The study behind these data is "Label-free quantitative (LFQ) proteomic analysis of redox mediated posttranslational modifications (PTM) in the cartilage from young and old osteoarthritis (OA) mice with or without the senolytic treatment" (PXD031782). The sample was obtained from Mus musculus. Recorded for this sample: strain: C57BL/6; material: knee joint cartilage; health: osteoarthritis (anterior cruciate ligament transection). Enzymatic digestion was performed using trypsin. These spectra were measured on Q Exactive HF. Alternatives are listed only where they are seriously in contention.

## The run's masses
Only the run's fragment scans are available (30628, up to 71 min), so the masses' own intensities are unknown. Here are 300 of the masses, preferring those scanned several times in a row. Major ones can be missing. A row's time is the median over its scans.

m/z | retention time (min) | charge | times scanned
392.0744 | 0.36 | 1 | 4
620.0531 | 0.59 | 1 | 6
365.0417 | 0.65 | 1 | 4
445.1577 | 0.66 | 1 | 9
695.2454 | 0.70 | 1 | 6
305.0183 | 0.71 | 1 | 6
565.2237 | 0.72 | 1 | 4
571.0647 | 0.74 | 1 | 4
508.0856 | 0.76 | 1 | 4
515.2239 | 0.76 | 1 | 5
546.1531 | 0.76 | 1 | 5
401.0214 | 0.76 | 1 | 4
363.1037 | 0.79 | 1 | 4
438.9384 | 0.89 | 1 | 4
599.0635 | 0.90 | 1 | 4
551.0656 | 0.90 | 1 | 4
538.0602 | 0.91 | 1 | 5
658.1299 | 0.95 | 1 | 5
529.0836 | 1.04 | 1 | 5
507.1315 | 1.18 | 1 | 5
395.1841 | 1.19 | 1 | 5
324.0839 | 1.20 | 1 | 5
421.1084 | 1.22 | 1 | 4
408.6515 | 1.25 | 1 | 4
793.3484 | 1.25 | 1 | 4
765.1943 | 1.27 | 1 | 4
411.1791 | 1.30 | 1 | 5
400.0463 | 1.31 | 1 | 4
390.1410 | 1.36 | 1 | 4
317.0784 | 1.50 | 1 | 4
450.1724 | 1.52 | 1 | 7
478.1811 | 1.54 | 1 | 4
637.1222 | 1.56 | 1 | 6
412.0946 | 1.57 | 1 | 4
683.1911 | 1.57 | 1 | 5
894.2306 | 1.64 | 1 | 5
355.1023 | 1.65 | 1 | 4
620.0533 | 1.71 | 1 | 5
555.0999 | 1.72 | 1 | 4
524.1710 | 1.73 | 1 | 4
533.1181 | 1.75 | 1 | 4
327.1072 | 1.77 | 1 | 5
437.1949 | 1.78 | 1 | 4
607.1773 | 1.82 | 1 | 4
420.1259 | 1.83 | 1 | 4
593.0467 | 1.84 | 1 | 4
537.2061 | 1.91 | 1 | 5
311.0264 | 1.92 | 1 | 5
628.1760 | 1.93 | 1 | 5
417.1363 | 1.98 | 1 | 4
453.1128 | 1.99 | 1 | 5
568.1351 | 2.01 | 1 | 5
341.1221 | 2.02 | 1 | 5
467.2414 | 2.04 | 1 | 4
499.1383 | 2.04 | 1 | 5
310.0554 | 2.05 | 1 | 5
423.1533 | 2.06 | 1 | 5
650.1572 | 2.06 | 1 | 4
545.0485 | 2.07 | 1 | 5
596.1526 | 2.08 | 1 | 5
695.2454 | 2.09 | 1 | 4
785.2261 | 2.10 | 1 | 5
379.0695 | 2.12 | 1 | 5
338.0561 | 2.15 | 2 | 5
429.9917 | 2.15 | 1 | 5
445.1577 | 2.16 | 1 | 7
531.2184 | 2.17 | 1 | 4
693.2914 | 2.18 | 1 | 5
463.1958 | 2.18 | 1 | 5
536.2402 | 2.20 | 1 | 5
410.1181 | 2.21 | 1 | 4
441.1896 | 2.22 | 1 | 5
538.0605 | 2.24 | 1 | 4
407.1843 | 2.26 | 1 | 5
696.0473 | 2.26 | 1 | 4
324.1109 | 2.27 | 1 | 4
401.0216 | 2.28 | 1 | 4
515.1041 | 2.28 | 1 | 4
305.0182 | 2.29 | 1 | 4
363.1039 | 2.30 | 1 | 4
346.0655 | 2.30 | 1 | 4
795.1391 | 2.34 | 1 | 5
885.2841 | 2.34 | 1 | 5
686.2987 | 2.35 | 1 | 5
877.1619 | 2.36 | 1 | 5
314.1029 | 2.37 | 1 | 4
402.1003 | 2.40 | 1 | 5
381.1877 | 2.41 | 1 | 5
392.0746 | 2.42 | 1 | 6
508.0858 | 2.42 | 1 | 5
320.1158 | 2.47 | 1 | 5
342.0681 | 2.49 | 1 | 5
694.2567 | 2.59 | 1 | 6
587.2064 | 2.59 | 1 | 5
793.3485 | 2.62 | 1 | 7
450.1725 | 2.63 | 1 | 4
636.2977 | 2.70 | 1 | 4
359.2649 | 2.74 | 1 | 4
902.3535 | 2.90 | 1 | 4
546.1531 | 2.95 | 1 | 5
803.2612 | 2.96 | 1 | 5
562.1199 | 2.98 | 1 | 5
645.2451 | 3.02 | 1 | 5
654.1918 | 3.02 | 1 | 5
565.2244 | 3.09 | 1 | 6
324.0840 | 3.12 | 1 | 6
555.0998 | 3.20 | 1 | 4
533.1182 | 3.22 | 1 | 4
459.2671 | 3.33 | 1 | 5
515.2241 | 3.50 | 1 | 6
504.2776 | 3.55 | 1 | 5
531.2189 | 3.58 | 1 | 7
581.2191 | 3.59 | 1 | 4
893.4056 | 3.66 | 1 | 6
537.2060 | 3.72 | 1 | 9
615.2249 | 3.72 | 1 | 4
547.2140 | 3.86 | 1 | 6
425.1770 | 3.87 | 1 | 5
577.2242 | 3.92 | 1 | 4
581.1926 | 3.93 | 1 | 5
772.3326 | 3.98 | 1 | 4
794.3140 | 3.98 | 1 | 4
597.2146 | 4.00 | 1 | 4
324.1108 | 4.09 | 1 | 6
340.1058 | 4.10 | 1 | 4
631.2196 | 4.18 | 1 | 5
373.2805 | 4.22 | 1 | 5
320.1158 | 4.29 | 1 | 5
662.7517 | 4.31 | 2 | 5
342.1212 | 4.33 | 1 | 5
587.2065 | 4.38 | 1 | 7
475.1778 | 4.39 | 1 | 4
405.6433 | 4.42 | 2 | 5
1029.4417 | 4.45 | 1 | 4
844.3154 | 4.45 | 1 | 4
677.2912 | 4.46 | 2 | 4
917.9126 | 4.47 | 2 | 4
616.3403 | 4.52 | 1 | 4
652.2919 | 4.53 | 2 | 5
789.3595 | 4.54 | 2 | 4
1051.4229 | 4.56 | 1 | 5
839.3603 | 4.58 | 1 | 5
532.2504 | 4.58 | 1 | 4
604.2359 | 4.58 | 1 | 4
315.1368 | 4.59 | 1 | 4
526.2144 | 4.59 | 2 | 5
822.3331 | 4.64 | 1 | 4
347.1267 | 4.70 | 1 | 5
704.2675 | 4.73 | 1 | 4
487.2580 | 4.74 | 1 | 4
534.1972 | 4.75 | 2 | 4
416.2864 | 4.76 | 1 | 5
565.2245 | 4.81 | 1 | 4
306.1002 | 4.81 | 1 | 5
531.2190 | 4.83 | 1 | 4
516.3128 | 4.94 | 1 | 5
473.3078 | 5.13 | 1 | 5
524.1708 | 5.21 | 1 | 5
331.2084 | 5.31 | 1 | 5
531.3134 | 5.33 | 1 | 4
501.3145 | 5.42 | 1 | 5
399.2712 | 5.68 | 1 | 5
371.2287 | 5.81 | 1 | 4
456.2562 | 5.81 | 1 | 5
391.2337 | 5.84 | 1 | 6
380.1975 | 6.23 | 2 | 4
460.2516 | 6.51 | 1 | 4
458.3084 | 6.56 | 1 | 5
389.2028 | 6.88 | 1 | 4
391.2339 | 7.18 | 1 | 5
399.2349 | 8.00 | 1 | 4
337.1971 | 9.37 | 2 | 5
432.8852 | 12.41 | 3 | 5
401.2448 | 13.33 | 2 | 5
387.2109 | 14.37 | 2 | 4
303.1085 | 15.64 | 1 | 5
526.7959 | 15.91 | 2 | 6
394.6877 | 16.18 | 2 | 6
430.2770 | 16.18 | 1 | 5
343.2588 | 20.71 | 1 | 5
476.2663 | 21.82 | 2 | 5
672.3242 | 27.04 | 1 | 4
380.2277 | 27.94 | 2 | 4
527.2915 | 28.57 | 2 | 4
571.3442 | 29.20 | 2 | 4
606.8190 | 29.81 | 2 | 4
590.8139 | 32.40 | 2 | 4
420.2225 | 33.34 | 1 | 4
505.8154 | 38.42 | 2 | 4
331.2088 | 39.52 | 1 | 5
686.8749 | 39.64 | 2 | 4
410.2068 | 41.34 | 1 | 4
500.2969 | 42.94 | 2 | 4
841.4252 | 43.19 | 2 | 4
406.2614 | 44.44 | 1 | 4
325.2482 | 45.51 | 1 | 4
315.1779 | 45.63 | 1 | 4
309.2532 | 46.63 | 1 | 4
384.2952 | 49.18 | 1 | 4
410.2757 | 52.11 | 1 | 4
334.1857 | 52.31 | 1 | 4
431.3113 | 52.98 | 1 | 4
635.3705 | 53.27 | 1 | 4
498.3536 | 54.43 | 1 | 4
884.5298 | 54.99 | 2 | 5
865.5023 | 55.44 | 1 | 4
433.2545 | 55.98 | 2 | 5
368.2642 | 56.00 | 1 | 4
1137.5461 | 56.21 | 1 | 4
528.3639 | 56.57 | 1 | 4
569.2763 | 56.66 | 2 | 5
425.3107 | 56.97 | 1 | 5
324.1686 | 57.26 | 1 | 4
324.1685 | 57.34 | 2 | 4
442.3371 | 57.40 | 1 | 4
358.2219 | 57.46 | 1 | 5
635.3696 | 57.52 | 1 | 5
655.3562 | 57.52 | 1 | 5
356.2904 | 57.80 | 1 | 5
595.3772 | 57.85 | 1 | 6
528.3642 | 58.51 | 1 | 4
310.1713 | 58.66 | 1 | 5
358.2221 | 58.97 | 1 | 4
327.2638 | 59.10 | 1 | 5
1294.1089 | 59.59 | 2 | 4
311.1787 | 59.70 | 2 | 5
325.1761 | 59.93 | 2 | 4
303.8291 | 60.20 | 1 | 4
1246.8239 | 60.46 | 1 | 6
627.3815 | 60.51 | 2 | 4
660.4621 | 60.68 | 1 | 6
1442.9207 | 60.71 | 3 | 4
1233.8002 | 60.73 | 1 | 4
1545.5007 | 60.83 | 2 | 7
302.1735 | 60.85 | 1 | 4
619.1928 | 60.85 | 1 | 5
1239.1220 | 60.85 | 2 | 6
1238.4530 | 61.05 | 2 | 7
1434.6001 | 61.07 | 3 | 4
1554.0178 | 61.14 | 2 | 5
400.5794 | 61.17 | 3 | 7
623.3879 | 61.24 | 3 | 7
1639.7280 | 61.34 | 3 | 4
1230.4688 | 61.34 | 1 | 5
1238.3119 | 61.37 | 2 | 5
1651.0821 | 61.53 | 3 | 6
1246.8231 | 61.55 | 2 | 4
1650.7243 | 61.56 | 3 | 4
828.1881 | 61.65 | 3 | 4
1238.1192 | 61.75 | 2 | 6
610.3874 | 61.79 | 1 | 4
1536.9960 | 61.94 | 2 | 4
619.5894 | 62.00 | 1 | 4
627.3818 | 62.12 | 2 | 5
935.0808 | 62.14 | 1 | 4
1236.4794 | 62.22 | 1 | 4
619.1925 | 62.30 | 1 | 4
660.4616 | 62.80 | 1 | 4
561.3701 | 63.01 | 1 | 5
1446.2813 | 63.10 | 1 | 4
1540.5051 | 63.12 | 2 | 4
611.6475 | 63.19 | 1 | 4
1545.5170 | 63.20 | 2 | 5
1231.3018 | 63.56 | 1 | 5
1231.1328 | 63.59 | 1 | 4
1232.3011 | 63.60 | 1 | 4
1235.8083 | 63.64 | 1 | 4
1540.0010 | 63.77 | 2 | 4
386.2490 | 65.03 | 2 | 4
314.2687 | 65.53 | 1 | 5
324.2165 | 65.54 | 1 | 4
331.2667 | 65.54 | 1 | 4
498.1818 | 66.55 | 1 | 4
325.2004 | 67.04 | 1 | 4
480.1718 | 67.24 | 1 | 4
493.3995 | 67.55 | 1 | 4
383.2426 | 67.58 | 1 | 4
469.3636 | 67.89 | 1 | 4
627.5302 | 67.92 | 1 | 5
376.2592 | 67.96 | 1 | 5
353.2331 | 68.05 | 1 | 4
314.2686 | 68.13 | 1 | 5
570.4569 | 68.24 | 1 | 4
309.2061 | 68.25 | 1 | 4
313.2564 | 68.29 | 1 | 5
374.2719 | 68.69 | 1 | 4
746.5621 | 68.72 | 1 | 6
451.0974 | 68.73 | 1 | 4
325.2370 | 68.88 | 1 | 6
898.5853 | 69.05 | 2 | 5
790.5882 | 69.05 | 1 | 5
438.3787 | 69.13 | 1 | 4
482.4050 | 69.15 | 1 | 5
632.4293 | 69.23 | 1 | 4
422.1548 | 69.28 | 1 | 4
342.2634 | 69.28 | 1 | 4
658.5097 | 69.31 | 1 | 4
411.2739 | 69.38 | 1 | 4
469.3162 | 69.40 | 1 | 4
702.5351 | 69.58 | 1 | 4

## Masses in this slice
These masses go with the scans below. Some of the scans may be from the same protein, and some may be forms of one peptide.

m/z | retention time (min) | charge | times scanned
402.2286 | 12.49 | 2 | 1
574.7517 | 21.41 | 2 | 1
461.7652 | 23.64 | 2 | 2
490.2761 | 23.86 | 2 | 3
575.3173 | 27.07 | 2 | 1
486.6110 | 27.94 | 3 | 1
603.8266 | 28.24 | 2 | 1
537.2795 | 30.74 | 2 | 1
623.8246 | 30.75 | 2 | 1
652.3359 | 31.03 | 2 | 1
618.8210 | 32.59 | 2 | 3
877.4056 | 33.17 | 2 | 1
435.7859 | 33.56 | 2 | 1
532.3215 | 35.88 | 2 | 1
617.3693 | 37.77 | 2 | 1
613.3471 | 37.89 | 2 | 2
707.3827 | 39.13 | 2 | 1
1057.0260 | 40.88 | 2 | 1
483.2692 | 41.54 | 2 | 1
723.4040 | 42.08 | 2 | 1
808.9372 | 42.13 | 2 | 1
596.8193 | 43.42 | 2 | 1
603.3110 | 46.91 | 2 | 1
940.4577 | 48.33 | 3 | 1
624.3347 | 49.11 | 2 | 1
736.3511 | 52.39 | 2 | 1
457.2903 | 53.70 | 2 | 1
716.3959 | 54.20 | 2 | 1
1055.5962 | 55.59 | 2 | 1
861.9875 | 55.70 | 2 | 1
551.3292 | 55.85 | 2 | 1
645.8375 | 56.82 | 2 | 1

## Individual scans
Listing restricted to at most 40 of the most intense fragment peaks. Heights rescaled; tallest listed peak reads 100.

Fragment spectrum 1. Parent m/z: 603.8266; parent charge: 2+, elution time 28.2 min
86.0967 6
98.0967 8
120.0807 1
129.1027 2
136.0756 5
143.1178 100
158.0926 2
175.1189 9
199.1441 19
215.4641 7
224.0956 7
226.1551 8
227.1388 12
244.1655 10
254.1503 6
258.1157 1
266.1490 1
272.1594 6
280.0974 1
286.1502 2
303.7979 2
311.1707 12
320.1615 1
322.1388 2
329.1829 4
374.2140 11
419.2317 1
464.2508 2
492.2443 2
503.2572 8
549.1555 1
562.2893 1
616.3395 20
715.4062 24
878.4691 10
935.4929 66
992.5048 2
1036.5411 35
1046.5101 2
What each peak is: 175.12 (y1); 374.21 (y3); 503.26 (y4); 616.34 (y5); 715.41 (y6); 878.47 (y7); 935.49 (y8); 1036.54 (y9); 272.16 (b2); 329.18 (b3); 492.24 (b4); 158.09 (y1-17); 286.15 (y2-17); 254.15 (b2-18); 311.17 (b3-18); 143.12 (a1); 244.17 (a2); 464.25 (a4); 320.16 (internal GYV); 322.14 (internal TGY); 86.10 (immonium L/I); 136.08 (immonium Y)
Matches:
* (cam)-ITGYVIEAQR (moderate)
From: Titin (Ttn, A2ASS6), if the peptide is right

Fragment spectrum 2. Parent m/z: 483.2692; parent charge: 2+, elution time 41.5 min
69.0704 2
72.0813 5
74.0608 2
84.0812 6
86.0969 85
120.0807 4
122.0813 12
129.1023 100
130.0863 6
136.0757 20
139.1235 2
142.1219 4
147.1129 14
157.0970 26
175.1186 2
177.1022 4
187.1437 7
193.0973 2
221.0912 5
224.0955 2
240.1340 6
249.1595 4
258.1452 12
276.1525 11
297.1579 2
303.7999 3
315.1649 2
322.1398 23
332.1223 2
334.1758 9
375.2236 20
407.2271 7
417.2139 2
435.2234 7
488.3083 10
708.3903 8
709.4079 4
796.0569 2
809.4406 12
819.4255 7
What each peak is: 147.11 (y1); 276.15 (y2); 375.22 (y3); 488.31 (y4); 708.39 (y6); 809.44 (y7); 157.10 (b1); 258.15 (b2); 315.16 (b3); 819.43 (b7); 130.09 (y1-17); 240.13 (b2-18); 297.16 (b3-18); 129.10 (a1); 193.10 (internal GY-28); 221.09 (internal GY); 322.14 (internal TGY); 334.18 (internal GYI); 435.22 (internal TGYI); 72.08 (immonium V); 74.06 (immonium T); 84.08 (immonium K-17); 86.10 (immonium L/I); 136.08 (immonium Y)
Matches:
* (carb)-LTGYIVEK (very low)
* (carb)-ITGYLVEK (very low)
* (carb)-ITGYIVEK (very low)
From: Titin (Ttn, A2ASS6)

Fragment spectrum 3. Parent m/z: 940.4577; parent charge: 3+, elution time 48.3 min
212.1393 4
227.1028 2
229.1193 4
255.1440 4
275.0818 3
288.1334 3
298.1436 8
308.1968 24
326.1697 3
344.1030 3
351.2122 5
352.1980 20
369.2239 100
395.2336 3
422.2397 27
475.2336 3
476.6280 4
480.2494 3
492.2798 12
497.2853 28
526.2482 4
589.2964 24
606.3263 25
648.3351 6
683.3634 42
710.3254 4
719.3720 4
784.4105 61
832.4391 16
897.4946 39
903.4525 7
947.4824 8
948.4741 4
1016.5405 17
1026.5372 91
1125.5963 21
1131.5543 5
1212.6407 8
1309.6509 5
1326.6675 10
What each peak is: 369.22 (y3); 497.29 (y4); 683.36 (y5); 784.41 (y6); 897.49 (y7); 1026.54 (y8); 1125.60 (y9); 1212.64 (y10); 1326.67 (y11); 492.28 (b5); 606.33 (b6); 903.45 (b9); 1016.54 (b10); 1131.55 (b11); 255.14 (y2-17); 351.21 (y3-18); 352.20 (y3-17); 480.25 (y4-17); 1309.65 (y11-17); 589.30 (b6-17); 227.10 (internal PE); 229.12 (internal ID); 275.08 (internal C(cam)N); 288.13 (internal TW); 308.20 (internal PPI); 422.24 (internal PPIN); 526.25 (internal PEAID); 648.34 (internal PPINPE)
Matches:
* PSPPINPEAIDTTC(cam)NSVELTWQPPR (very high)
From: Titin (Ttn, A2ASS6)

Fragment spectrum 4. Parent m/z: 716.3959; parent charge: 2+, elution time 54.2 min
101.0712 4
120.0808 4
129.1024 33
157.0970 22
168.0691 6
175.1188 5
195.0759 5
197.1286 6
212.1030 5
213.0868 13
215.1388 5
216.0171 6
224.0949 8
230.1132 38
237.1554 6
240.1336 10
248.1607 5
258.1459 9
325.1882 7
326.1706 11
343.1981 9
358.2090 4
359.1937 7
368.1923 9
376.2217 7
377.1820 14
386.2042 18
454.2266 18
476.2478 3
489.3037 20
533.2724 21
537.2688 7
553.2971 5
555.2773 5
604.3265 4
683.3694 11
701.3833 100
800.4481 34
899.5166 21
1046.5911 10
What each peak is: 248.16 (y2); 376.22 (y3); 489.30 (y4); 604.33 (y5); 701.38 (y6); 800.45 (y7); 899.52 (y8); 1046.59 (y9); 157.10 (b1); 258.15 (b2); 386.20 (b3); 533.27 (b4); 359.19 (y3-17); 683.37 (y6-18); 240.13 (b2-18); 368.19 (b3-18); 129.10 (a1); 358.21 (a3); 197.13 (internal VP); 212.10 (internal TQ-18); 213.09 (internal PD); 230.11 (internal TQ); 325.19 (internal LQT-18); 326.17 (internal PDL); 343.20 (internal LQT); 377.18 (internal TQF); 454.23 (internal PDLQ); 476.25 (internal TQFV); 555.28 (internal PDLQT); 101.07 (immonium Q); 120.08 (immonium F)
Matches:
* (carb)-ITQFVVPDLQTK (high)
From: Titin (Ttn, A2ASS6)

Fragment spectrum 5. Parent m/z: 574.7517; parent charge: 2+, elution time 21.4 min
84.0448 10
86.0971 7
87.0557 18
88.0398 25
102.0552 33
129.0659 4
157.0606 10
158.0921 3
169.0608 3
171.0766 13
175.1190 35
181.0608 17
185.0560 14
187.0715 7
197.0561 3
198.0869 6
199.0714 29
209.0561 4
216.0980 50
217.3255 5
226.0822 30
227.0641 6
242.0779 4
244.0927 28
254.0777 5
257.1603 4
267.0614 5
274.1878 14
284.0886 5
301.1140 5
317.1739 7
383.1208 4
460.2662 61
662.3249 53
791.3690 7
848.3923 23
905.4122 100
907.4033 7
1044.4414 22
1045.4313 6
What each peak is: 175.12 (y1); 274.19 (y2); 460.27 (y3); 662.32 (y5); 791.37 (y6); 848.39 (y7); 905.41 (y8); 244.09 (b2); 301.11 (b3); 158.09 (y1-17); 257.16 (y2-17); 226.08 (b2-18); 227.06 (b2-17); 284.09 (b3-17); 87.06 (a1); 216.10 (a2); 169.06 (internal EG-18); 187.07 (internal EG); 84.04 (immonium E-18); 88.04 (immonium D); 102.06 (immonium E)
Matches:
* NEGGESDWVR (very high)
From: Titin (Ttn, A2ASS6)

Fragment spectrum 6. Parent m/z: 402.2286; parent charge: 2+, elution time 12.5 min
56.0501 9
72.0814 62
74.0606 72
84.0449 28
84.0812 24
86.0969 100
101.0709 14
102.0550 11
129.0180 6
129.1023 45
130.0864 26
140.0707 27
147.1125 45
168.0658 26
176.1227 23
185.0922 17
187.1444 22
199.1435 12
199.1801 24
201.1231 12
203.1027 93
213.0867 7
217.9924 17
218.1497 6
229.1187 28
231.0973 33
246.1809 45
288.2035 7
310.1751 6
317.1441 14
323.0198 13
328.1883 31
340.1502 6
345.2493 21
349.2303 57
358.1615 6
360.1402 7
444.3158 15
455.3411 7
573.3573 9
What each peak is: 147.11 (y1); 246.18 (y2); 345.25 (y3); 444.32 (y4); 573.36 (y5); 231.10 (b2); 360.14 (b3); 129.10 (y1-18); 130.09 (y1-17); 213.09 (b2-18); 74.06 (a1); 203.10 (a2); 199.14 (internal VV); 201.12 (internal EV-28); 229.12 (internal EV); 310.18 (internal EVV-18); 328.19 (internal EVV); 340.15 (internal EEV-18); 358.16 (internal EEV); 72.08 (immonium V); 84.04 (immonium E-18); 84.08 (immonium K-17); 102.06 (immonium E)
Matches:
* TEEVVVK (very high)
From: Titin (Ttn, A2ASS6)

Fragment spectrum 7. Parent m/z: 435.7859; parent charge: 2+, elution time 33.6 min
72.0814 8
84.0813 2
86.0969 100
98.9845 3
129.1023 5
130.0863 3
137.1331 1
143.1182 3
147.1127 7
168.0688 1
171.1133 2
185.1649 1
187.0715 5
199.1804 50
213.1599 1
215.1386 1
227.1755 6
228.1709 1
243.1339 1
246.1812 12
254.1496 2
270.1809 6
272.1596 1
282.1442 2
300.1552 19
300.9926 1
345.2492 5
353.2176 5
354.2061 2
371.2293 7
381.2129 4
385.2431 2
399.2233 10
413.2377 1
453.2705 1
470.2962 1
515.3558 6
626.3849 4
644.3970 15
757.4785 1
What each peak is: 147.11 (y1); 246.18 (y2); 345.25 (y3); 515.36 (y5); 644.40 (y6); 757.48 (y7); 227.18 (b2); 413.24 (b4); 129.10 (y1-18); 130.09 (y1-17); 228.17 (y2-18); 626.38 (y6-18); 199.18 (a2); 385.24 (a4); 143.12 (internal GL-28); 171.11 (internal GL); 185.16 (internal LV-28); 187.07 (internal EG); 213.16 (internal LV); 215.14 (internal IE-28); 243.13 (internal IE); 270.18 (internal GLV); 282.14 (internal IEG-18); 300.16 (internal IEG); 399.22 (internal EGLV); 72.08 (immonium V); 84.08 (immonium K-17); 86.10 (immonium L/I)
Matches:
* LIEGLVVK (very high)
From: Titin (Ttn, A2ASS6)

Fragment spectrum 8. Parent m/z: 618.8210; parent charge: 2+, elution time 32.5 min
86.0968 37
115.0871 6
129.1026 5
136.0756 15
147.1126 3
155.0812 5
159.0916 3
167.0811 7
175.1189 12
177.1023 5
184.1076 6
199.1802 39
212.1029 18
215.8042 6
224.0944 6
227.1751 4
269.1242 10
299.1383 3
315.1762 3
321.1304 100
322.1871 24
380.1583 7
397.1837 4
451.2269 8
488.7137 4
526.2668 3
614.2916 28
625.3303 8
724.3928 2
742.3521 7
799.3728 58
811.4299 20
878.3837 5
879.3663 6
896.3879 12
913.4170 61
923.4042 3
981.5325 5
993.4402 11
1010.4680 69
What each peak is: 175.12 (y1); 322.19 (y2); 451.23 (y3); 614.29 (y4); 742.35 (y5); 799.37 (y6); 913.42 (y7); 1010.47 (y8); 227.18 (b2); 896.39 (y7-17); 993.44 (y8-17); 199.18 (a2); 184.11 (internal PN-28); 212.10 (internal PN); 269.12 (internal PNG); 397.18 (internal PNGQ); 86.10 (immonium L/I); 136.08 (immonium Y)
Matches:
* LIPNGQYEFR (very high)
From: Titin (Ttn, A2ASS6)

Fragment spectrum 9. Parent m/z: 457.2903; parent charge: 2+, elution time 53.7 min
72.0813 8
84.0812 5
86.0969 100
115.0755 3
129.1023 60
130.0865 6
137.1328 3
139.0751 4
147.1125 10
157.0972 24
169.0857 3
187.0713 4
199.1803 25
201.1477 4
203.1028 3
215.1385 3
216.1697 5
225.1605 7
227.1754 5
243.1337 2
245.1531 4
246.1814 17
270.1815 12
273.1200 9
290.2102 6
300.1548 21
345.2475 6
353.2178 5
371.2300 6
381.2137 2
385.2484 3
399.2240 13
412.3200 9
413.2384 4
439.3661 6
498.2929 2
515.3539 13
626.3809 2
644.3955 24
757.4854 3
Relative to scan 7, the neutral mass is about 43.01 Da heavier. Shared peaks include that scan's y1, y2, y3, y5, y6 and y7. Shifted by that mass: scan 7's b2 to 270.18.
What each peak is: 147.11 (y1); 246.18 (y2); 345.25 (y3); 515.35 (y5); 644.40 (y6); 757.49 (y7); 157.10 (b1); 270.18 (b2); 399.22 (b3); 130.09 (y1-17); 626.38 (y6-18); 381.21 (b3-18); 129.10 (a1); 371.23 (a3); 187.07 (internal EG); 215.14 (internal IE-28); 243.13 (internal IE); 300.15 (internal IEG); 413.24 (internal IEGL); 72.08 (immonium V); 84.08 (immonium K-17); 86.10 (immonium L/I)
Matches:
* (carb)-LIEGLVVK (high)
From: Titin (Ttn, A2ASS6)

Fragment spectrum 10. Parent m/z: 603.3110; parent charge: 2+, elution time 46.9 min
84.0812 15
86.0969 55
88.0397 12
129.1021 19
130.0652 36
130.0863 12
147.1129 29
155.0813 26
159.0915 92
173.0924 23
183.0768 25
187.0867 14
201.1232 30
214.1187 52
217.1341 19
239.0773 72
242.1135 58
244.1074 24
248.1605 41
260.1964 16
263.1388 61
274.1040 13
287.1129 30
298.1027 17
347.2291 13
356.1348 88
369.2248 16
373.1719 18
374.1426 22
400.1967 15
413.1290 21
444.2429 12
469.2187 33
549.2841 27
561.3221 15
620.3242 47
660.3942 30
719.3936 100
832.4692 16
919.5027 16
What each peak is: 147.11 (y1); 248.16 (y2); 347.23 (y3); 549.28 (y5); 620.32 (y6); 719.39 (y7); 832.47 (y8); 919.50 (y9); 287.11 (b2); 374.14 (b3); 129.10 (y1-18); 130.09 (y1-17); 444.24 (y4-18); 356.13 (b3-18); 469.22 (b4-18); 201.12 (internal SI); 274.10 (internal ASD); 373.17 (internal VASD); 84.08 (immonium K-17); 86.10 (immonium L/I); 88.04 (immonium D); 159.09 (immonium W)
Matches:
* (carb)-GWSIVASDVTK (high)
From: Titin (Ttn, A2ASS6)

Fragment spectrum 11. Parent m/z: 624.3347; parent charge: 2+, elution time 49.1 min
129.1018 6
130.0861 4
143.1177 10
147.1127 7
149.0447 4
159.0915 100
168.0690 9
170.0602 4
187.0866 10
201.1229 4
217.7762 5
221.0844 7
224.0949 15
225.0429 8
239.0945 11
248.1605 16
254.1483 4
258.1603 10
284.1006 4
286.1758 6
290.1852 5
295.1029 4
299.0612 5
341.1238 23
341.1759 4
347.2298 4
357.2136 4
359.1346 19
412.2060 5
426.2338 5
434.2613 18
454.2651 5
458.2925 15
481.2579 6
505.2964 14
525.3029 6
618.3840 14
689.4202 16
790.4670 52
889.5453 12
What each peak is: 147.11 (y1); 248.16 (y2); 347.23 (y3); 434.26 (y4); 505.30 (y5); 618.38 (y6); 689.42 (y7); 790.47 (y8); 359.13 (b3); 129.10 (y1-18); 130.09 (y1-17); 341.12 (b3-18); 201.12 (internal VT); 286.18 (internal TAL); 357.21 (internal TALA); 159.09 (immonium W)
Matches:
* GDWVTALASVTK (very high)
From: Titin (Ttn, A2ASS6)

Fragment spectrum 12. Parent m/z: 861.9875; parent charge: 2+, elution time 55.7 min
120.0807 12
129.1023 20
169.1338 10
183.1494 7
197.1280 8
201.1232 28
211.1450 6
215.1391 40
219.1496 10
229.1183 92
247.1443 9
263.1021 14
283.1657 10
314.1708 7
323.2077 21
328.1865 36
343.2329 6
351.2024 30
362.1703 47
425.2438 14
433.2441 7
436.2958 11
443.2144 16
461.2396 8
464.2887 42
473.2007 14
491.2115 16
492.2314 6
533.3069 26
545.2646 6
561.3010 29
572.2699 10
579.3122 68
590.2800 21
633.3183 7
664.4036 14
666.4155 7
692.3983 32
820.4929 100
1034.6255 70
What each peak is: 215.14 (y2); 343.23 (y3); 1034.63 (y10); 229.12 (b2); 328.19 (b3); 590.28 (b5); 197.13 (y2-18); 666.42 (y6-18); 572.27 (b5-18); 201.12 (a2); 351.20 (internal VPGP); 362.17 (internal VFD); 461.24 (internal VFDV); 464.29 (internal PGPVL); 491.21 (internal EVFD); 579.31 (internal PGPVLD); 120.08 (immonium F)
Matches:
* VEVFDVPGPVLDLKPV (high)
From: Titin (Ttn, A2ASS6)

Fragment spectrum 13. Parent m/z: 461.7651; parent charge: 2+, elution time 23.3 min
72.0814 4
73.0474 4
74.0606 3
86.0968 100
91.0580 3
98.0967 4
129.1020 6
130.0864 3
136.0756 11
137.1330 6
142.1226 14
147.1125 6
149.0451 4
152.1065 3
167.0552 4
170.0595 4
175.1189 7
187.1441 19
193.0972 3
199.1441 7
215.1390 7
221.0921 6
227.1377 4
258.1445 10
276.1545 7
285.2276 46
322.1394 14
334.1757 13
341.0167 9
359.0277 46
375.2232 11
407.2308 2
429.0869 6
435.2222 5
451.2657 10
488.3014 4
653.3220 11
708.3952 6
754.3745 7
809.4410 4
What each peak is: 147.11 (y1); 276.15 (y2); 375.22 (y3); 488.30 (y4); 708.40 (y6); 809.44 (y7); 215.14 (b2); 435.22 (b4); 129.10 (y1-18); 130.09 (y1-17); 258.14 (y2-18); 187.14 (a2); 407.23 (a4); 193.10 (internal GY-28); 221.09 (internal GY); 322.14 (internal TGY); 334.18 (internal GYI); 72.08 (immonium V); 74.06 (immonium T); 86.10 (immonium L/I); 136.08 (immonium Y)
Matches:
* LTGYIVEK (very low)
* ITGYLVEK (very low)
* ITGYIVEK (very low)
From: Titin (Ttn, A2ASS6)

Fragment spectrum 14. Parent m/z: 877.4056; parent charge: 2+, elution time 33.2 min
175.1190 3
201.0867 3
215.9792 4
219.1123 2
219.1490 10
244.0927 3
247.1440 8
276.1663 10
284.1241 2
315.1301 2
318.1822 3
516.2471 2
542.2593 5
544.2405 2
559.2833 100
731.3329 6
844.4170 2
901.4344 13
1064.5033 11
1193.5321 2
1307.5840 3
What each peak is: 175.12 (y1); 276.17 (y2); 559.28 (y5); 731.33 (y7); 844.42 (y8); 901.43 (y9); 1064.50 (y10); 1193.53 (y11); 1307.58 (y12); 247.14 (b2); 318.18 (b3); 542.26 (y5-17); 544.24 (b5-17); 219.15 (a2); 201.09 (internal AE); 219.11 (internal FA); 244.09 (internal EN); 284.12 (internal PGE); 315.13 (internal AEN)
Matches:
* VFAENEYGIGDPGETR (very high)
From: Titin (Ttn, A2ASS6)

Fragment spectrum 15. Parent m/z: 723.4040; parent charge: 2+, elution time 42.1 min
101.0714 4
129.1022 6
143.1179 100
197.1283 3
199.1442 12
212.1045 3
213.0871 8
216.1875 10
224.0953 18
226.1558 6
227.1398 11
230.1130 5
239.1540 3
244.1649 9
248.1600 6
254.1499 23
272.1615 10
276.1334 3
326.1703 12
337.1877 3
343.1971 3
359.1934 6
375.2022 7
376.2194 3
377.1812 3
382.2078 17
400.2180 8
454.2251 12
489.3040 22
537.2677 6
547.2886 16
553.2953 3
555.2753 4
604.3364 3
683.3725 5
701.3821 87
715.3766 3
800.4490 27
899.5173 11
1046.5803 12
Compared with scan 4, this peptide measures about 14.02 Da heavier. Recurring here: that scan's y2, y3, y4, y5, y6, y7, y8 and y9. Moved by the same mass: that scan's b2 to 272.16, b3 to 400.22, b4 to 547.29.
What each peak is: 248.16 (y2); 376.22 (y3); 489.30 (y4); 604.34 (y5); 701.38 (y6); 800.45 (y7); 899.52 (y8); 1046.58 (y9); 272.16 (b2); 400.22 (b3); 547.29 (b4); 129.10 (y1-18); 359.19 (y3-17); 683.37 (y6-18); 254.15 (b2-18); 382.21 (b3-18); 143.12 (a1); 244.16 (a2); 197.13 (internal VP); 199.14 (internal VV); 212.10 (internal TQ-18); 213.09 (internal PD); 230.11 (internal TQ); 276.13 (internal QF); 326.17 (internal PDL); 343.20 (internal LQT); 375.20 (internal QFV); 377.18 (internal TQF); 555.28 (internal PDLQT); 101.07 (immonium Q)
Matches:
* (cam)-ITQFVVPDLQTK (moderate)
From: Titin (Ttn, A2ASS6), if the peptide is right

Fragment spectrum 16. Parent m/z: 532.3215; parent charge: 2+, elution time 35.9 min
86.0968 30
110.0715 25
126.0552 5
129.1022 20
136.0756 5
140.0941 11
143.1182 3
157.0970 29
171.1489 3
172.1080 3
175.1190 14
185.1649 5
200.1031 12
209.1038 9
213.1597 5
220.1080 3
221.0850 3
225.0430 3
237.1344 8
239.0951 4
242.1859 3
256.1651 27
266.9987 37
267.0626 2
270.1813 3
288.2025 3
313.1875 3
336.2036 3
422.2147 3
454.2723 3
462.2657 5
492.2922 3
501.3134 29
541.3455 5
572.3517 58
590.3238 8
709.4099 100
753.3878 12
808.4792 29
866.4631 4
What each peak is: 175.12 (y1); 288.20 (y2); 501.31 (y5); 572.35 (y6); 709.41 (y7); 808.48 (y8); 454.27 (y9^2+); 157.10 (b1); 256.17 (b2); 492.29 (b4); 129.10 (a1); 185.16 (internal VI-28); 209.10 (internal HA); 213.16 (internal VI); 237.13 (internal VH); 270.18 (internal GVI); 336.20 (internal VVH); 86.10 (immonium L/I); 110.07 (immonium H)
Matches:
* (carb)-IVVHAGGVIR (high)
From: Titin (Ttn, A2ASS6)

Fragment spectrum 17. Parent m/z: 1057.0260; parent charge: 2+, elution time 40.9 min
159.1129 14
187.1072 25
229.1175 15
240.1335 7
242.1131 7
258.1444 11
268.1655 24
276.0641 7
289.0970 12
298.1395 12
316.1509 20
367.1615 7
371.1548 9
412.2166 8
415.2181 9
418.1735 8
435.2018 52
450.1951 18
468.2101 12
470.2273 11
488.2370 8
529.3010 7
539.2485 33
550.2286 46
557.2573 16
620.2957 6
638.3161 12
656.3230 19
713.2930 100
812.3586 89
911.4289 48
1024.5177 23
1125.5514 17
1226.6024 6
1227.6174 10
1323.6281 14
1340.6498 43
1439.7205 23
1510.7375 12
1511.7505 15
What each peak is: 435.20 (y3); 550.23 (y4); 713.29 (y5); 812.36 (y6); 911.43 (y7); 1024.52 (y8); 1125.55 (y9); 1226.60 (y10); 1340.65 (y11); 1439.72 (y12); 187.11 (b2); 415.22 (b4); 258.14 (y2-17); 418.17 (y3-17); 1323.63 (y11-17); 268.17 (b3-18); 656.32 (b7-18); 159.11 (a2); 229.12 (internal VE); 276.06 (internal DC(cam)); 289.10 (internal C(cam)Q); 298.14 (internal SVE-18); 316.15 (internal SVE)
Matches:
* VSVESTAVNTTLVVYDC(cam)QK (very high)
From: Titin (Ttn, A2ASS6)

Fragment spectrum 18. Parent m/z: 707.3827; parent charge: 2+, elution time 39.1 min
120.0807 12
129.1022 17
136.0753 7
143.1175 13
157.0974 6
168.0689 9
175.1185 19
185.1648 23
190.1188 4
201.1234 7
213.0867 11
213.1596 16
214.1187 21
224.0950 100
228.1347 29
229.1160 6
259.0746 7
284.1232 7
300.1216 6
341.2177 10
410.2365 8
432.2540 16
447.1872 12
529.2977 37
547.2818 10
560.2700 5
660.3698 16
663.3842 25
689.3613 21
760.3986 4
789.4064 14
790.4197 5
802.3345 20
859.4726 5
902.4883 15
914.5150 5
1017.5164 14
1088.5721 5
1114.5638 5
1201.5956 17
What each peak is: 175.12 (y1); 432.25 (y4); 547.28 (y5); 660.37 (y6); 789.41 (y7); 902.49 (y8); 1017.52 (y9); 1114.56 (y10); 1201.60 (y11); 213.16 (b2); 185.16 (a2)
Matches:
* IVSPDLQ(deam)LDASVR (very high)
From: Titin (Ttn, A2ASS6)

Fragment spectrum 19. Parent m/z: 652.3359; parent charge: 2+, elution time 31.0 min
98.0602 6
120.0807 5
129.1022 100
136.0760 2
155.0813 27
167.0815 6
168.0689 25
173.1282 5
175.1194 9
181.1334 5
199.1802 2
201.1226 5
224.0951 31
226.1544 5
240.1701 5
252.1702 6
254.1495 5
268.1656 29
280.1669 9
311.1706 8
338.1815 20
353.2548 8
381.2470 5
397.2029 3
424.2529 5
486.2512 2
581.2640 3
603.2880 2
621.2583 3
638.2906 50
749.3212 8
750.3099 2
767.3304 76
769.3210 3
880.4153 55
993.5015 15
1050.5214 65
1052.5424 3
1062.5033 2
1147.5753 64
What each peak is: 175.12 (y1); 338.18 (y2); 581.26 (y4); 638.29 (y5); 767.33 (y6); 880.42 (y7); 993.50 (y8); 1050.52 (y9); 1147.58 (y10); 254.15 (b2); 311.17 (b3); 424.25 (b4); 621.26 (y5-17); 749.32 (y6-18); 750.31 (y6-17); 129.10 (a1); 226.15 (a2); 155.08 (internal PG); 268.17 (internal PGL); 381.25 (internal PGLI); 136.08 (immonium Y)
Matches:
* (cam)-VPGLIEGNEYR (high)
From: Titin (Ttn, A2ASS6)

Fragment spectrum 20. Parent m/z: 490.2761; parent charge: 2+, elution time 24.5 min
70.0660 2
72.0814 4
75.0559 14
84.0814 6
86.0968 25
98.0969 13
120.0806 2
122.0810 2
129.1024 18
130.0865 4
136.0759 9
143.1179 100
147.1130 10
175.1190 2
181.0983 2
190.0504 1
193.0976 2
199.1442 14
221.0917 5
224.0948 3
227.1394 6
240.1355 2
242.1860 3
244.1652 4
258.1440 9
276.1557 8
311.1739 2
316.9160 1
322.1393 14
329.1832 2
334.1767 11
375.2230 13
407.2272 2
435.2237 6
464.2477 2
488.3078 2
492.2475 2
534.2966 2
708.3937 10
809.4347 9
What each peak is: 147.11 (y1); 276.16 (y2); 375.22 (y3); 488.31 (y4); 708.39 (y6); 809.43 (y7); 329.18 (b3); 492.25 (b4); 129.10 (y1-18); 130.09 (y1-17); 258.14 (y2-18); 311.17 (b3-18); 143.12 (a1); 244.17 (a2); 464.25 (a4); 193.10 (internal GY-28); 221.09 (internal GY); 322.14 (internal TGY); 334.18 (internal GYI); 435.22 (internal TGYI); 72.08 (immonium V); 84.08 (immonium K-17); 86.10 (immonium L/I); 136.08 (immonium Y)
Matches:
* (cam)-LTGYIVEK (very low)
* (cam)-ITGYLVEK (very low)
* (cam)-ITGYIVEK (very low)
From: Titin (Ttn, A2ASS6)

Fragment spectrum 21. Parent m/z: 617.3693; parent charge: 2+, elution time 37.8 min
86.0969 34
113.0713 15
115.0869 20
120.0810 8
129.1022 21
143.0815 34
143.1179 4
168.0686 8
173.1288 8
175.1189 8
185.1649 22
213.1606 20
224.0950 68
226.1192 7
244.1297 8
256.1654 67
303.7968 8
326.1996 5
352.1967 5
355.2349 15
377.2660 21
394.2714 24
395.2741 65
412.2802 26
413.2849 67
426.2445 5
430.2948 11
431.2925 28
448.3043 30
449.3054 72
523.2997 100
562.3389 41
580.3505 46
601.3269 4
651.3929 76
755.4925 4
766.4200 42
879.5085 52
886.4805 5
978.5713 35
What each peak is: 175.12 (y1); 426.24 (y4); 523.30 (y5); 651.39 (y6); 326.20 (y6^2+); 766.42 (y7); 879.51 (y8); 978.57 (y9); 143.08 (b1); 256.17 (b2); 355.23 (b3); 352.20 (y3-17); 115.09 (a1); 185.16 (internal LV-28); 213.16 (internal LV); 244.13 (internal DK); 86.10 (immonium L/I)
Matches:
* (carb)-VLVLDKPGPPR (high)
From: Titin (Ttn, A2ASS6)

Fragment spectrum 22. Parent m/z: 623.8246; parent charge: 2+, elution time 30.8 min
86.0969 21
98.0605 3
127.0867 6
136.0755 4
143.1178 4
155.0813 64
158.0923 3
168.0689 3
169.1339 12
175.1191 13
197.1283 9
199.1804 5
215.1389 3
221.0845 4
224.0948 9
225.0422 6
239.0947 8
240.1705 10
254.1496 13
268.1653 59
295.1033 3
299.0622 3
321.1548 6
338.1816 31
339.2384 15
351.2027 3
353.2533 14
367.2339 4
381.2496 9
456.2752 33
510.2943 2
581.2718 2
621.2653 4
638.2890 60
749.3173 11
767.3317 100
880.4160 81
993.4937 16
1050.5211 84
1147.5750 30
Compared with scan 19, this peptide measures about 57.02 Da lighter. The peaks in common include scan 19's y2, y4, y5, y6, y7, y8, y9 and y10. Moved by the same mass: scan 19's b2 to 197.13, b3 to 254.15, b4 to 367.23.
What each peak is: 175.12 (y1); 338.18 (y2); 581.27 (y4); 638.29 (y5); 767.33 (y6); 880.42 (y7); 993.49 (y8); 1050.52 (y9); 1147.58 (y10); 197.13 (b2); 254.15 (b3); 367.23 (b4); 158.09 (y1-17); 321.15 (y2-17); 621.27 (y5-17); 749.32 (y6-18); 169.13 (a2); 339.24 (a4); 127.09 (internal PG-28); 155.08 (internal PG); 268.17 (internal PGL); 381.25 (internal PGLI); 510.29 (internal PGLIE); 86.10 (immonium L/I); 136.08 (immonium Y)
Matches:
* VPGLIEGNEYR (very high)
From: Titin (Ttn, A2ASS6)

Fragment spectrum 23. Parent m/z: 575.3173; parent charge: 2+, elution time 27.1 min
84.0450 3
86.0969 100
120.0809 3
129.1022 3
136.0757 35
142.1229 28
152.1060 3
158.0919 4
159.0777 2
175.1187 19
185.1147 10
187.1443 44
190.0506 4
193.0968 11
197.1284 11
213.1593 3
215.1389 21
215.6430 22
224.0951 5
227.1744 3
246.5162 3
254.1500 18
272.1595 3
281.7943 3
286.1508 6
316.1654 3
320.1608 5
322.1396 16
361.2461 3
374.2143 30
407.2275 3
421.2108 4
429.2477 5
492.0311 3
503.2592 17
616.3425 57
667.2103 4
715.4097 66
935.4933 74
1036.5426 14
What each peak is: 175.12 (y1); 374.21 (y3); 503.26 (y4); 616.34 (y5); 715.41 (y6); 935.49 (y8); 1036.54 (y9); 215.14 (b2); 272.16 (b3); 158.09 (y1-17); 286.15 (y2-17); 197.13 (b2-18); 254.15 (b3-18); 187.14 (a2); 159.08 (internal TG); 213.16 (internal VI); 320.16 (internal GYV); 322.14 (internal TGY); 421.21 (internal TGYV); 84.05 (immonium E-18); 86.10 (immonium L/I); 136.08 (immonium Y)
Matches:
* ITGYVIEAQR (very high)
From: Titin (Ttn, A2ASS6)

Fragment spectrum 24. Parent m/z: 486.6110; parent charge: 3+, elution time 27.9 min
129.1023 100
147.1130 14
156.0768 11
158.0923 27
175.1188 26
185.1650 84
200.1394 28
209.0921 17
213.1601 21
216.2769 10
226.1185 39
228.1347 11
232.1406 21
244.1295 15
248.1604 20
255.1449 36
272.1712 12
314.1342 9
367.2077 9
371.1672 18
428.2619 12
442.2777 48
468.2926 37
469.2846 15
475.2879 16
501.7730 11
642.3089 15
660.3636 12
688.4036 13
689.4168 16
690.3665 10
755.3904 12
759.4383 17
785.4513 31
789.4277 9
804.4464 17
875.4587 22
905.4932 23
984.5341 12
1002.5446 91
What each peak is: 147.11 (y1); 248.16 (y2); 475.29 (y4); 689.42 (y6); 804.45 (y7); 905.49 (y8); 1002.54 (y9); 501.77 (y9^2+); 213.16 (b2); 129.10 (y1-18); 984.53 (y9-18); 185.17 (a2); 314.13 (internal PTD); 642.31 (internal PTDTLN)
Matches:
* VIDKPTDTLNITK (very high)
From: Titin (Ttn, A2ASS6)

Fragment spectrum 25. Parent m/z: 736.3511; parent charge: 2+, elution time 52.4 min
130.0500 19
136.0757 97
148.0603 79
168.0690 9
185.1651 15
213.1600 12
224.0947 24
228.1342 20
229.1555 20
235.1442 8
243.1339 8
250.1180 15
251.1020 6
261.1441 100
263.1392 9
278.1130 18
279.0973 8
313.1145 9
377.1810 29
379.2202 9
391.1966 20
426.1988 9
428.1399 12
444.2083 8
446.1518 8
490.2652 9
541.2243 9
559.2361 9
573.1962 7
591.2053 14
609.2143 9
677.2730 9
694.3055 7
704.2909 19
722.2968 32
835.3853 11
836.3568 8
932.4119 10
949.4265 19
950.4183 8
What each peak is: 148.06 (y1); 261.14 (y2); 279.10 (b2); 609.21 (b6); 722.30 (b7); 835.39 (b8); 949.43 (b9); 130.05 (y1-18); 243.13 (y2-18); 591.21 (b6-18); 704.29 (b7-18); 251.10 (a2); 694.31 (a7); 185.17 (internal VL-28); 213.16 (internal VL); 228.13 (internal IN); 235.14 (internal YV-28); 250.12 (internal NY-28); 263.14 (internal YV); 278.11 (internal NY); 377.18 (internal NYV); 391.20 (internal INY); 490.27 (internal INYV); 136.08 (immonium Y)
Matches:
* YDGGSEIINYVLE (very high)
From: Titin (Ttn, A2ASS6)

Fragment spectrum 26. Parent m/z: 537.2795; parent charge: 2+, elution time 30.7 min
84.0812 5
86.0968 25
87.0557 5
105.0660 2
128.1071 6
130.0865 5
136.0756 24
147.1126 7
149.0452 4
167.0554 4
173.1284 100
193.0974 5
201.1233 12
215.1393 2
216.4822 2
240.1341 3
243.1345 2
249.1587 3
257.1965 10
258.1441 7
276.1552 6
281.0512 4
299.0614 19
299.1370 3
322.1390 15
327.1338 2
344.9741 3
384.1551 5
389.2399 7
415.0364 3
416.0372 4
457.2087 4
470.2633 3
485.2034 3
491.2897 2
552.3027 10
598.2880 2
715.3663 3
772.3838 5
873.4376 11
What each peak is: 147.11 (y1); 276.16 (y2); 389.24 (y3); 552.30 (y4); 715.37 (y5); 772.38 (y6); 873.44 (y7); 201.12 (b2); 130.09 (y1-17); 258.14 (y2-18); 173.13 (a2); 215.14 (internal IT); 243.13 (internal LE); 299.14 (internal YY-28); 322.14 (internal TGY); 327.13 (internal YY); 384.16 (internal GYY); 485.20 (internal TGYY); 84.08 (immonium K-17); 86.10 (immonium L/I); 136.08 (immonium Y)
Matches:
* SITGYYLEK (very high)
From: Titin (Ttn, A2ASS6)

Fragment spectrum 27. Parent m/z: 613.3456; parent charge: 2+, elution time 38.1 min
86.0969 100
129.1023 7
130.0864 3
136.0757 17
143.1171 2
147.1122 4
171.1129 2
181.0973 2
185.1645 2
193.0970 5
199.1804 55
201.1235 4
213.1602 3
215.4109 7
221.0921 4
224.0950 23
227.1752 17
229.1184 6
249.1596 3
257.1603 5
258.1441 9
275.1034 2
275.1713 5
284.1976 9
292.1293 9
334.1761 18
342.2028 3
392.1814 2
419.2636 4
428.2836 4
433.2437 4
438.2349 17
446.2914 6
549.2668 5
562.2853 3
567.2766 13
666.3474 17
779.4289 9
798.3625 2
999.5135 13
What each peak is: 147.11 (y1); 275.17 (y2); 438.23 (y3); 567.28 (y4); 666.35 (y5); 779.43 (y6); 999.51 (y8); 227.18 (b2); 284.20 (b3); 129.10 (y1-18); 130.09 (y1-17); 257.16 (y2-18); 258.14 (y2-17); 549.27 (y4-18); 199.18 (a2); 143.12 (internal LG-28); 171.11 (internal LG); 185.16 (internal IV-28); 193.10 (internal GY-28); 201.12 (internal VE-28); 213.16 (internal IV); 221.09 (internal GY); 229.12 (internal VE); 292.13 (internal YQ); 334.18 (internal LGY); 342.20 (internal IVE); 392.18 (internal VEY); 433.24 (internal GYIV); 86.10 (immonium L/I); 136.08 (immonium Y)
Matches:
* ILGYIVEYQK (very high)
From: Titin (Ttn, A2ASS6)

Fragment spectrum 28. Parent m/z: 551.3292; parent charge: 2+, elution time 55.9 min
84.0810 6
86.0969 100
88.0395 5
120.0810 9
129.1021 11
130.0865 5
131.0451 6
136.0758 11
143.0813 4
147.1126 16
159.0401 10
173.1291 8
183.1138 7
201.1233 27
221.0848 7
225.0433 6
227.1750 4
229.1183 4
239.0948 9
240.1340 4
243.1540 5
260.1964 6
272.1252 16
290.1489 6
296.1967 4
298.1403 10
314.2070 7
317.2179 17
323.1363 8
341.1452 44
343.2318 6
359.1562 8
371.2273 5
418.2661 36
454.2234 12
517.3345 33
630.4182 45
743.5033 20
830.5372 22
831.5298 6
What each peak is: 147.11 (y1); 260.20 (y2); 317.22 (y3); 418.27 (y4); 517.33 (y5); 630.42 (y6); 743.50 (y7); 830.54 (y8); 159.04 (b1); 272.13 (b2); 359.16 (b3); 129.10 (y1-18); 130.09 (y1-17); 341.15 (b3-18); 131.05 (a1); 173.13 (internal LS-28); 183.11 (internal LS-18); 201.12 (internal LS); 227.18 (internal LI); 296.20 (internal LSL-18); 314.21 (internal LSL); 371.23 (internal IVTG); 84.08 (immonium K-17); 86.10 (immonium L/I); 88.04 (immonium D)
Matches:
* (carb)-DLSLIVTGLK (high)
From: Titin (Ttn, A2ASS6)

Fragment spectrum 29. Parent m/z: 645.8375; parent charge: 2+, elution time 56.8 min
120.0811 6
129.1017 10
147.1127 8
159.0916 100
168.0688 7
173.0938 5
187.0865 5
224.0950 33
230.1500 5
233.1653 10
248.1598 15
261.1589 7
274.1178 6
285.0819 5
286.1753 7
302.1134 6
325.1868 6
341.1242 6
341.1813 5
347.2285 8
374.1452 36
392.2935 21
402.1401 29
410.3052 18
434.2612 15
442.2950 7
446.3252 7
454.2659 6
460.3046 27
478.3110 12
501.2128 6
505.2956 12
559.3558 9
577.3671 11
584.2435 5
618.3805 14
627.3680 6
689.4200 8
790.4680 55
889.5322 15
Relative to scan 11, this peptide measures about 43.01 Da heavier. The peaks in common include that scan's y1, y2, y3, y4, y5, y6, y7 and y8. Shifted by that mass: that scan's b3 to 402.14.
What each peak is: 147.11 (y1); 248.16 (y2); 347.23 (y3); 434.26 (y4); 505.30 (y5); 618.38 (y6); 689.42 (y7); 790.47 (y8); 889.53 (y9); 402.14 (b3); 501.21 (b4); 129.10 (y1-18); 230.15 (y2-18); 584.24 (b5-18); 374.15 (a3); 173.09 (internal TA); 274.12 (internal DW-28); 286.18 (internal TAL); 302.11 (internal DW); 159.09 (immonium W)
Matches:
* (carb)-GDWVTALASVTK (moderate)
From: Titin (Ttn, A2ASS6), if the peptide is right

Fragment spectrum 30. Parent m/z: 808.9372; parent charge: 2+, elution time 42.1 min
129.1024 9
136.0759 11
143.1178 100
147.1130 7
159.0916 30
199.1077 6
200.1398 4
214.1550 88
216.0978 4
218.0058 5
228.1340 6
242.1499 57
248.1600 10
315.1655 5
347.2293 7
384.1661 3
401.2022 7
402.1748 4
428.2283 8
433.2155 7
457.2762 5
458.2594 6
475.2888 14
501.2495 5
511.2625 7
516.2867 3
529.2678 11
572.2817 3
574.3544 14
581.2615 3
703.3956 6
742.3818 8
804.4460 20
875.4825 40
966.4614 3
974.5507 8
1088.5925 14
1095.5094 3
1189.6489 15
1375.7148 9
What each peak is: 147.11 (y1); 248.16 (y2); 347.23 (y3); 475.29 (y4); 574.35 (y5); 703.40 (y6); 804.45 (y7); 875.48 (y8); 974.55 (y9); 1088.59 (y10); 1189.65 (y11); 1375.71 (y12); 242.15 (b2); 428.23 (b3); 742.38 (b6); 129.10 (y1-18); 457.28 (y4-18); 458.26 (y4-17); 511.26 (b4-18); 143.12 (a1); 214.16 (a2); 200.14 (internal VQ-28); 216.10 (internal TN); 228.13 (internal VQ); 315.17 (internal TNV); 384.17 (internal WTN-18); 401.20 (internal VATE); 402.17 (internal WTN); 159.09 (immonium W)
Matches:
* (cam)-LAWTNVATEVQVTK (moderate)
From: Titin (Ttn, A2ASS6), if the peptide is right

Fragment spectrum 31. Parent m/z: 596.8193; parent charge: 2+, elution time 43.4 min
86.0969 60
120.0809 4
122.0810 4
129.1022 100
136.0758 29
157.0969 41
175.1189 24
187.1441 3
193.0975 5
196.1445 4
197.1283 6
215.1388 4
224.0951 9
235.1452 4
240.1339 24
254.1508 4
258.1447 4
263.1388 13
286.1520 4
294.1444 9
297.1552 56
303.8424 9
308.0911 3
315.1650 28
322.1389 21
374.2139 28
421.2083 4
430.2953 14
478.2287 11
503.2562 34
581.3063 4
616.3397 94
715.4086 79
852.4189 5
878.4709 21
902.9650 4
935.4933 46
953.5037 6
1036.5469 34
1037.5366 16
Relative to scan 23, this peptide measures about 43.00 Da heavier. Shared peaks include scan 23's y1, y3, y4, y5, y6, y8 and y9. Shifted by that mass: that scan's b2 to 258.14, b3 to 315.17.
What each peak is: 175.12 (y1); 374.21 (y3); 503.26 (y4); 616.34 (y5); 715.41 (y6); 878.47 (y7); 935.49 (y8); 1036.55 (y9); 157.10 (b1); 258.14 (b2); 315.17 (b3); 478.23 (b4); 286.15 (y2-17); 240.13 (b2-18); 297.16 (b3-18); 129.10 (a1); 235.15 (internal YV-28); 263.14 (internal YV); 322.14 (internal TGY); 421.21 (internal TGYV); 86.10 (immonium L/I); 136.08 (immonium Y)
Matches:
* (carb)-ITGYVIEAQR (high)
From: Titin (Ttn, A2ASS6)

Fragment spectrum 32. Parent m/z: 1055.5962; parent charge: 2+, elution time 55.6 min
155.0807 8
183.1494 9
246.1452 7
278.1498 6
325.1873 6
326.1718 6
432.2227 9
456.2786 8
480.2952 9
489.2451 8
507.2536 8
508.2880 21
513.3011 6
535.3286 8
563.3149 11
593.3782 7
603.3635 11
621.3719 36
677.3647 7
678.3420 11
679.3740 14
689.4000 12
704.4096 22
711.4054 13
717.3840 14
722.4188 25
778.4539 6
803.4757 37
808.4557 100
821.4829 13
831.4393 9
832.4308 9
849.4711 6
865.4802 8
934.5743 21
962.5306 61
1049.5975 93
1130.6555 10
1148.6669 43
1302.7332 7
What each peak is: 246.15 (y2); 456.28 (y4); 513.30 (y5); 711.41 (y7); 808.46 (y8); 865.48 (y9); 962.53 (y10); 508.29 (b5); 621.37 (b6); 722.42 (b7); 821.48 (b8); 934.57 (b9); 1049.60 (b10); 1148.67 (b11); 1302.73 (b13); 603.36 (b6-18); 704.41 (b7-18); 803.48 (b8-18); 1130.66 (b11-18); 480.30 (a5); 593.38 (a6); 155.08 (internal PG); 325.19 (internal PIN); 507.25 (internal PGPPTG); 563.31 (internal PPTGPI)
Matches:
* TVAVHLTVLDVPGPPTGPINI (very high)
From: Titin (Ttn, A2ASS6)

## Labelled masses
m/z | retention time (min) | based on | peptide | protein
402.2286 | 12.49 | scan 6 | TEEVVVK | Ttn
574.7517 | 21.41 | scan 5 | NEGGESDWVR | Ttn
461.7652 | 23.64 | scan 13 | LTGYIVEK (I or L uncertain) | Ttn
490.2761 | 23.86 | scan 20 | (cam)-LTGYIVEK (I or L uncertain) | Ttn
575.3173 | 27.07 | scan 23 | ITGYVIEAQR | Ttn
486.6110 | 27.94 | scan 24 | VIDKPTDTLNITK | Ttn
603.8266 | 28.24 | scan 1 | (cam)-ITGYVIEAQR (uncertain) | Ttn, if the peptide is right
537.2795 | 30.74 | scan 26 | SITGYYLEK | Ttn
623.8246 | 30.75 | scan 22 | VPGLIEGNEYR | Ttn
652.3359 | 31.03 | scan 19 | (cam)-VPGLIEGNEYR | Ttn
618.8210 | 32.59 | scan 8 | LIPNGQYEFR | Ttn
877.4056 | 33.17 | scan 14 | VFAENEYGIGDPGETR | Ttn
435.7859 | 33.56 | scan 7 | LIEGLVVK | Ttn
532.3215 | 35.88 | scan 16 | (carb)-IVVHAGGVIR | Ttn
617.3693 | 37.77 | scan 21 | (carb)-VLVLDKPGPPR | Ttn
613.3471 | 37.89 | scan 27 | ILGYIVEYQK | Ttn
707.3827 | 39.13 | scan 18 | IVSPDLQ(deam)LDASVR | Ttn
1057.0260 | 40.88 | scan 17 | VSVESTAVNTTLVVYDC(cam)QK | Ttn
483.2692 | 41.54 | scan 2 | (carb)-LTGYIVEK (I or L uncertain) | Ttn
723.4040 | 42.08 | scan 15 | (cam)-ITQFVVPDLQTK (uncertain) | Ttn, if the peptide is right
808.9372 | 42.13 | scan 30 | (cam)-LAWTNVATEVQVTK (uncertain) | Ttn, if the peptide is right
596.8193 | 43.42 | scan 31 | (carb)-ITGYVIEAQR | Ttn
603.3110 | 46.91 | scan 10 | (carb)-GWSIVASDVTK | Ttn
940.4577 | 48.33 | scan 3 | PSPPINPEAIDTTC(cam)NSVELTWQPPR | Ttn
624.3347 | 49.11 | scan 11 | GDWVTALASVTK | Ttn
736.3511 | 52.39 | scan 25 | YDGGSEIINYVLE | Ttn
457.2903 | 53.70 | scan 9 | (carb)-LIEGLVVK | Ttn
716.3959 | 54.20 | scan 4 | (carb)-ITQFVVPDLQTK | Ttn
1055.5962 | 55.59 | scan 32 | TVAVHLTVLDVPGPPTGPINI | Ttn
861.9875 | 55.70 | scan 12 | VEVFDVPGPVLDLKPV | Ttn
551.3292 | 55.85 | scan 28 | (carb)-DLSLIVTGLK | Ttn
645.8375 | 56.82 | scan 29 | (carb)-GDWVTALASVTK (uncertain) | Ttn, if the peptide is right

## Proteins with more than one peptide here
- Scans 2, 3, 4, 5, 6, 7, 8, 9, 10, 11, 12, 13, 14, 16, 17, 18, 19, 20, 21, 22, 23, 24, 25, 26, 27, 28, 31 and 32: 23 peptides of Titin (Ttn, A2ASS6). These scans cover residues 16980-16995, 17227-17239, 17352-17361, 18308-18320, 18323-18332, 18531-18543, 18902-18926, 18933-18942, 19093-19103, 19305-19312, 19382-19402, 19655-19665, 19836-19846, 19968-19984, 20215-20223, 20644-20653, 20826-20837, 21308-21315, 21649-21664, 21818-21836, 22519-22530 and 22785-22794 of its 35213 residues. Scans 1, 15, 29 and 30 may belong here too.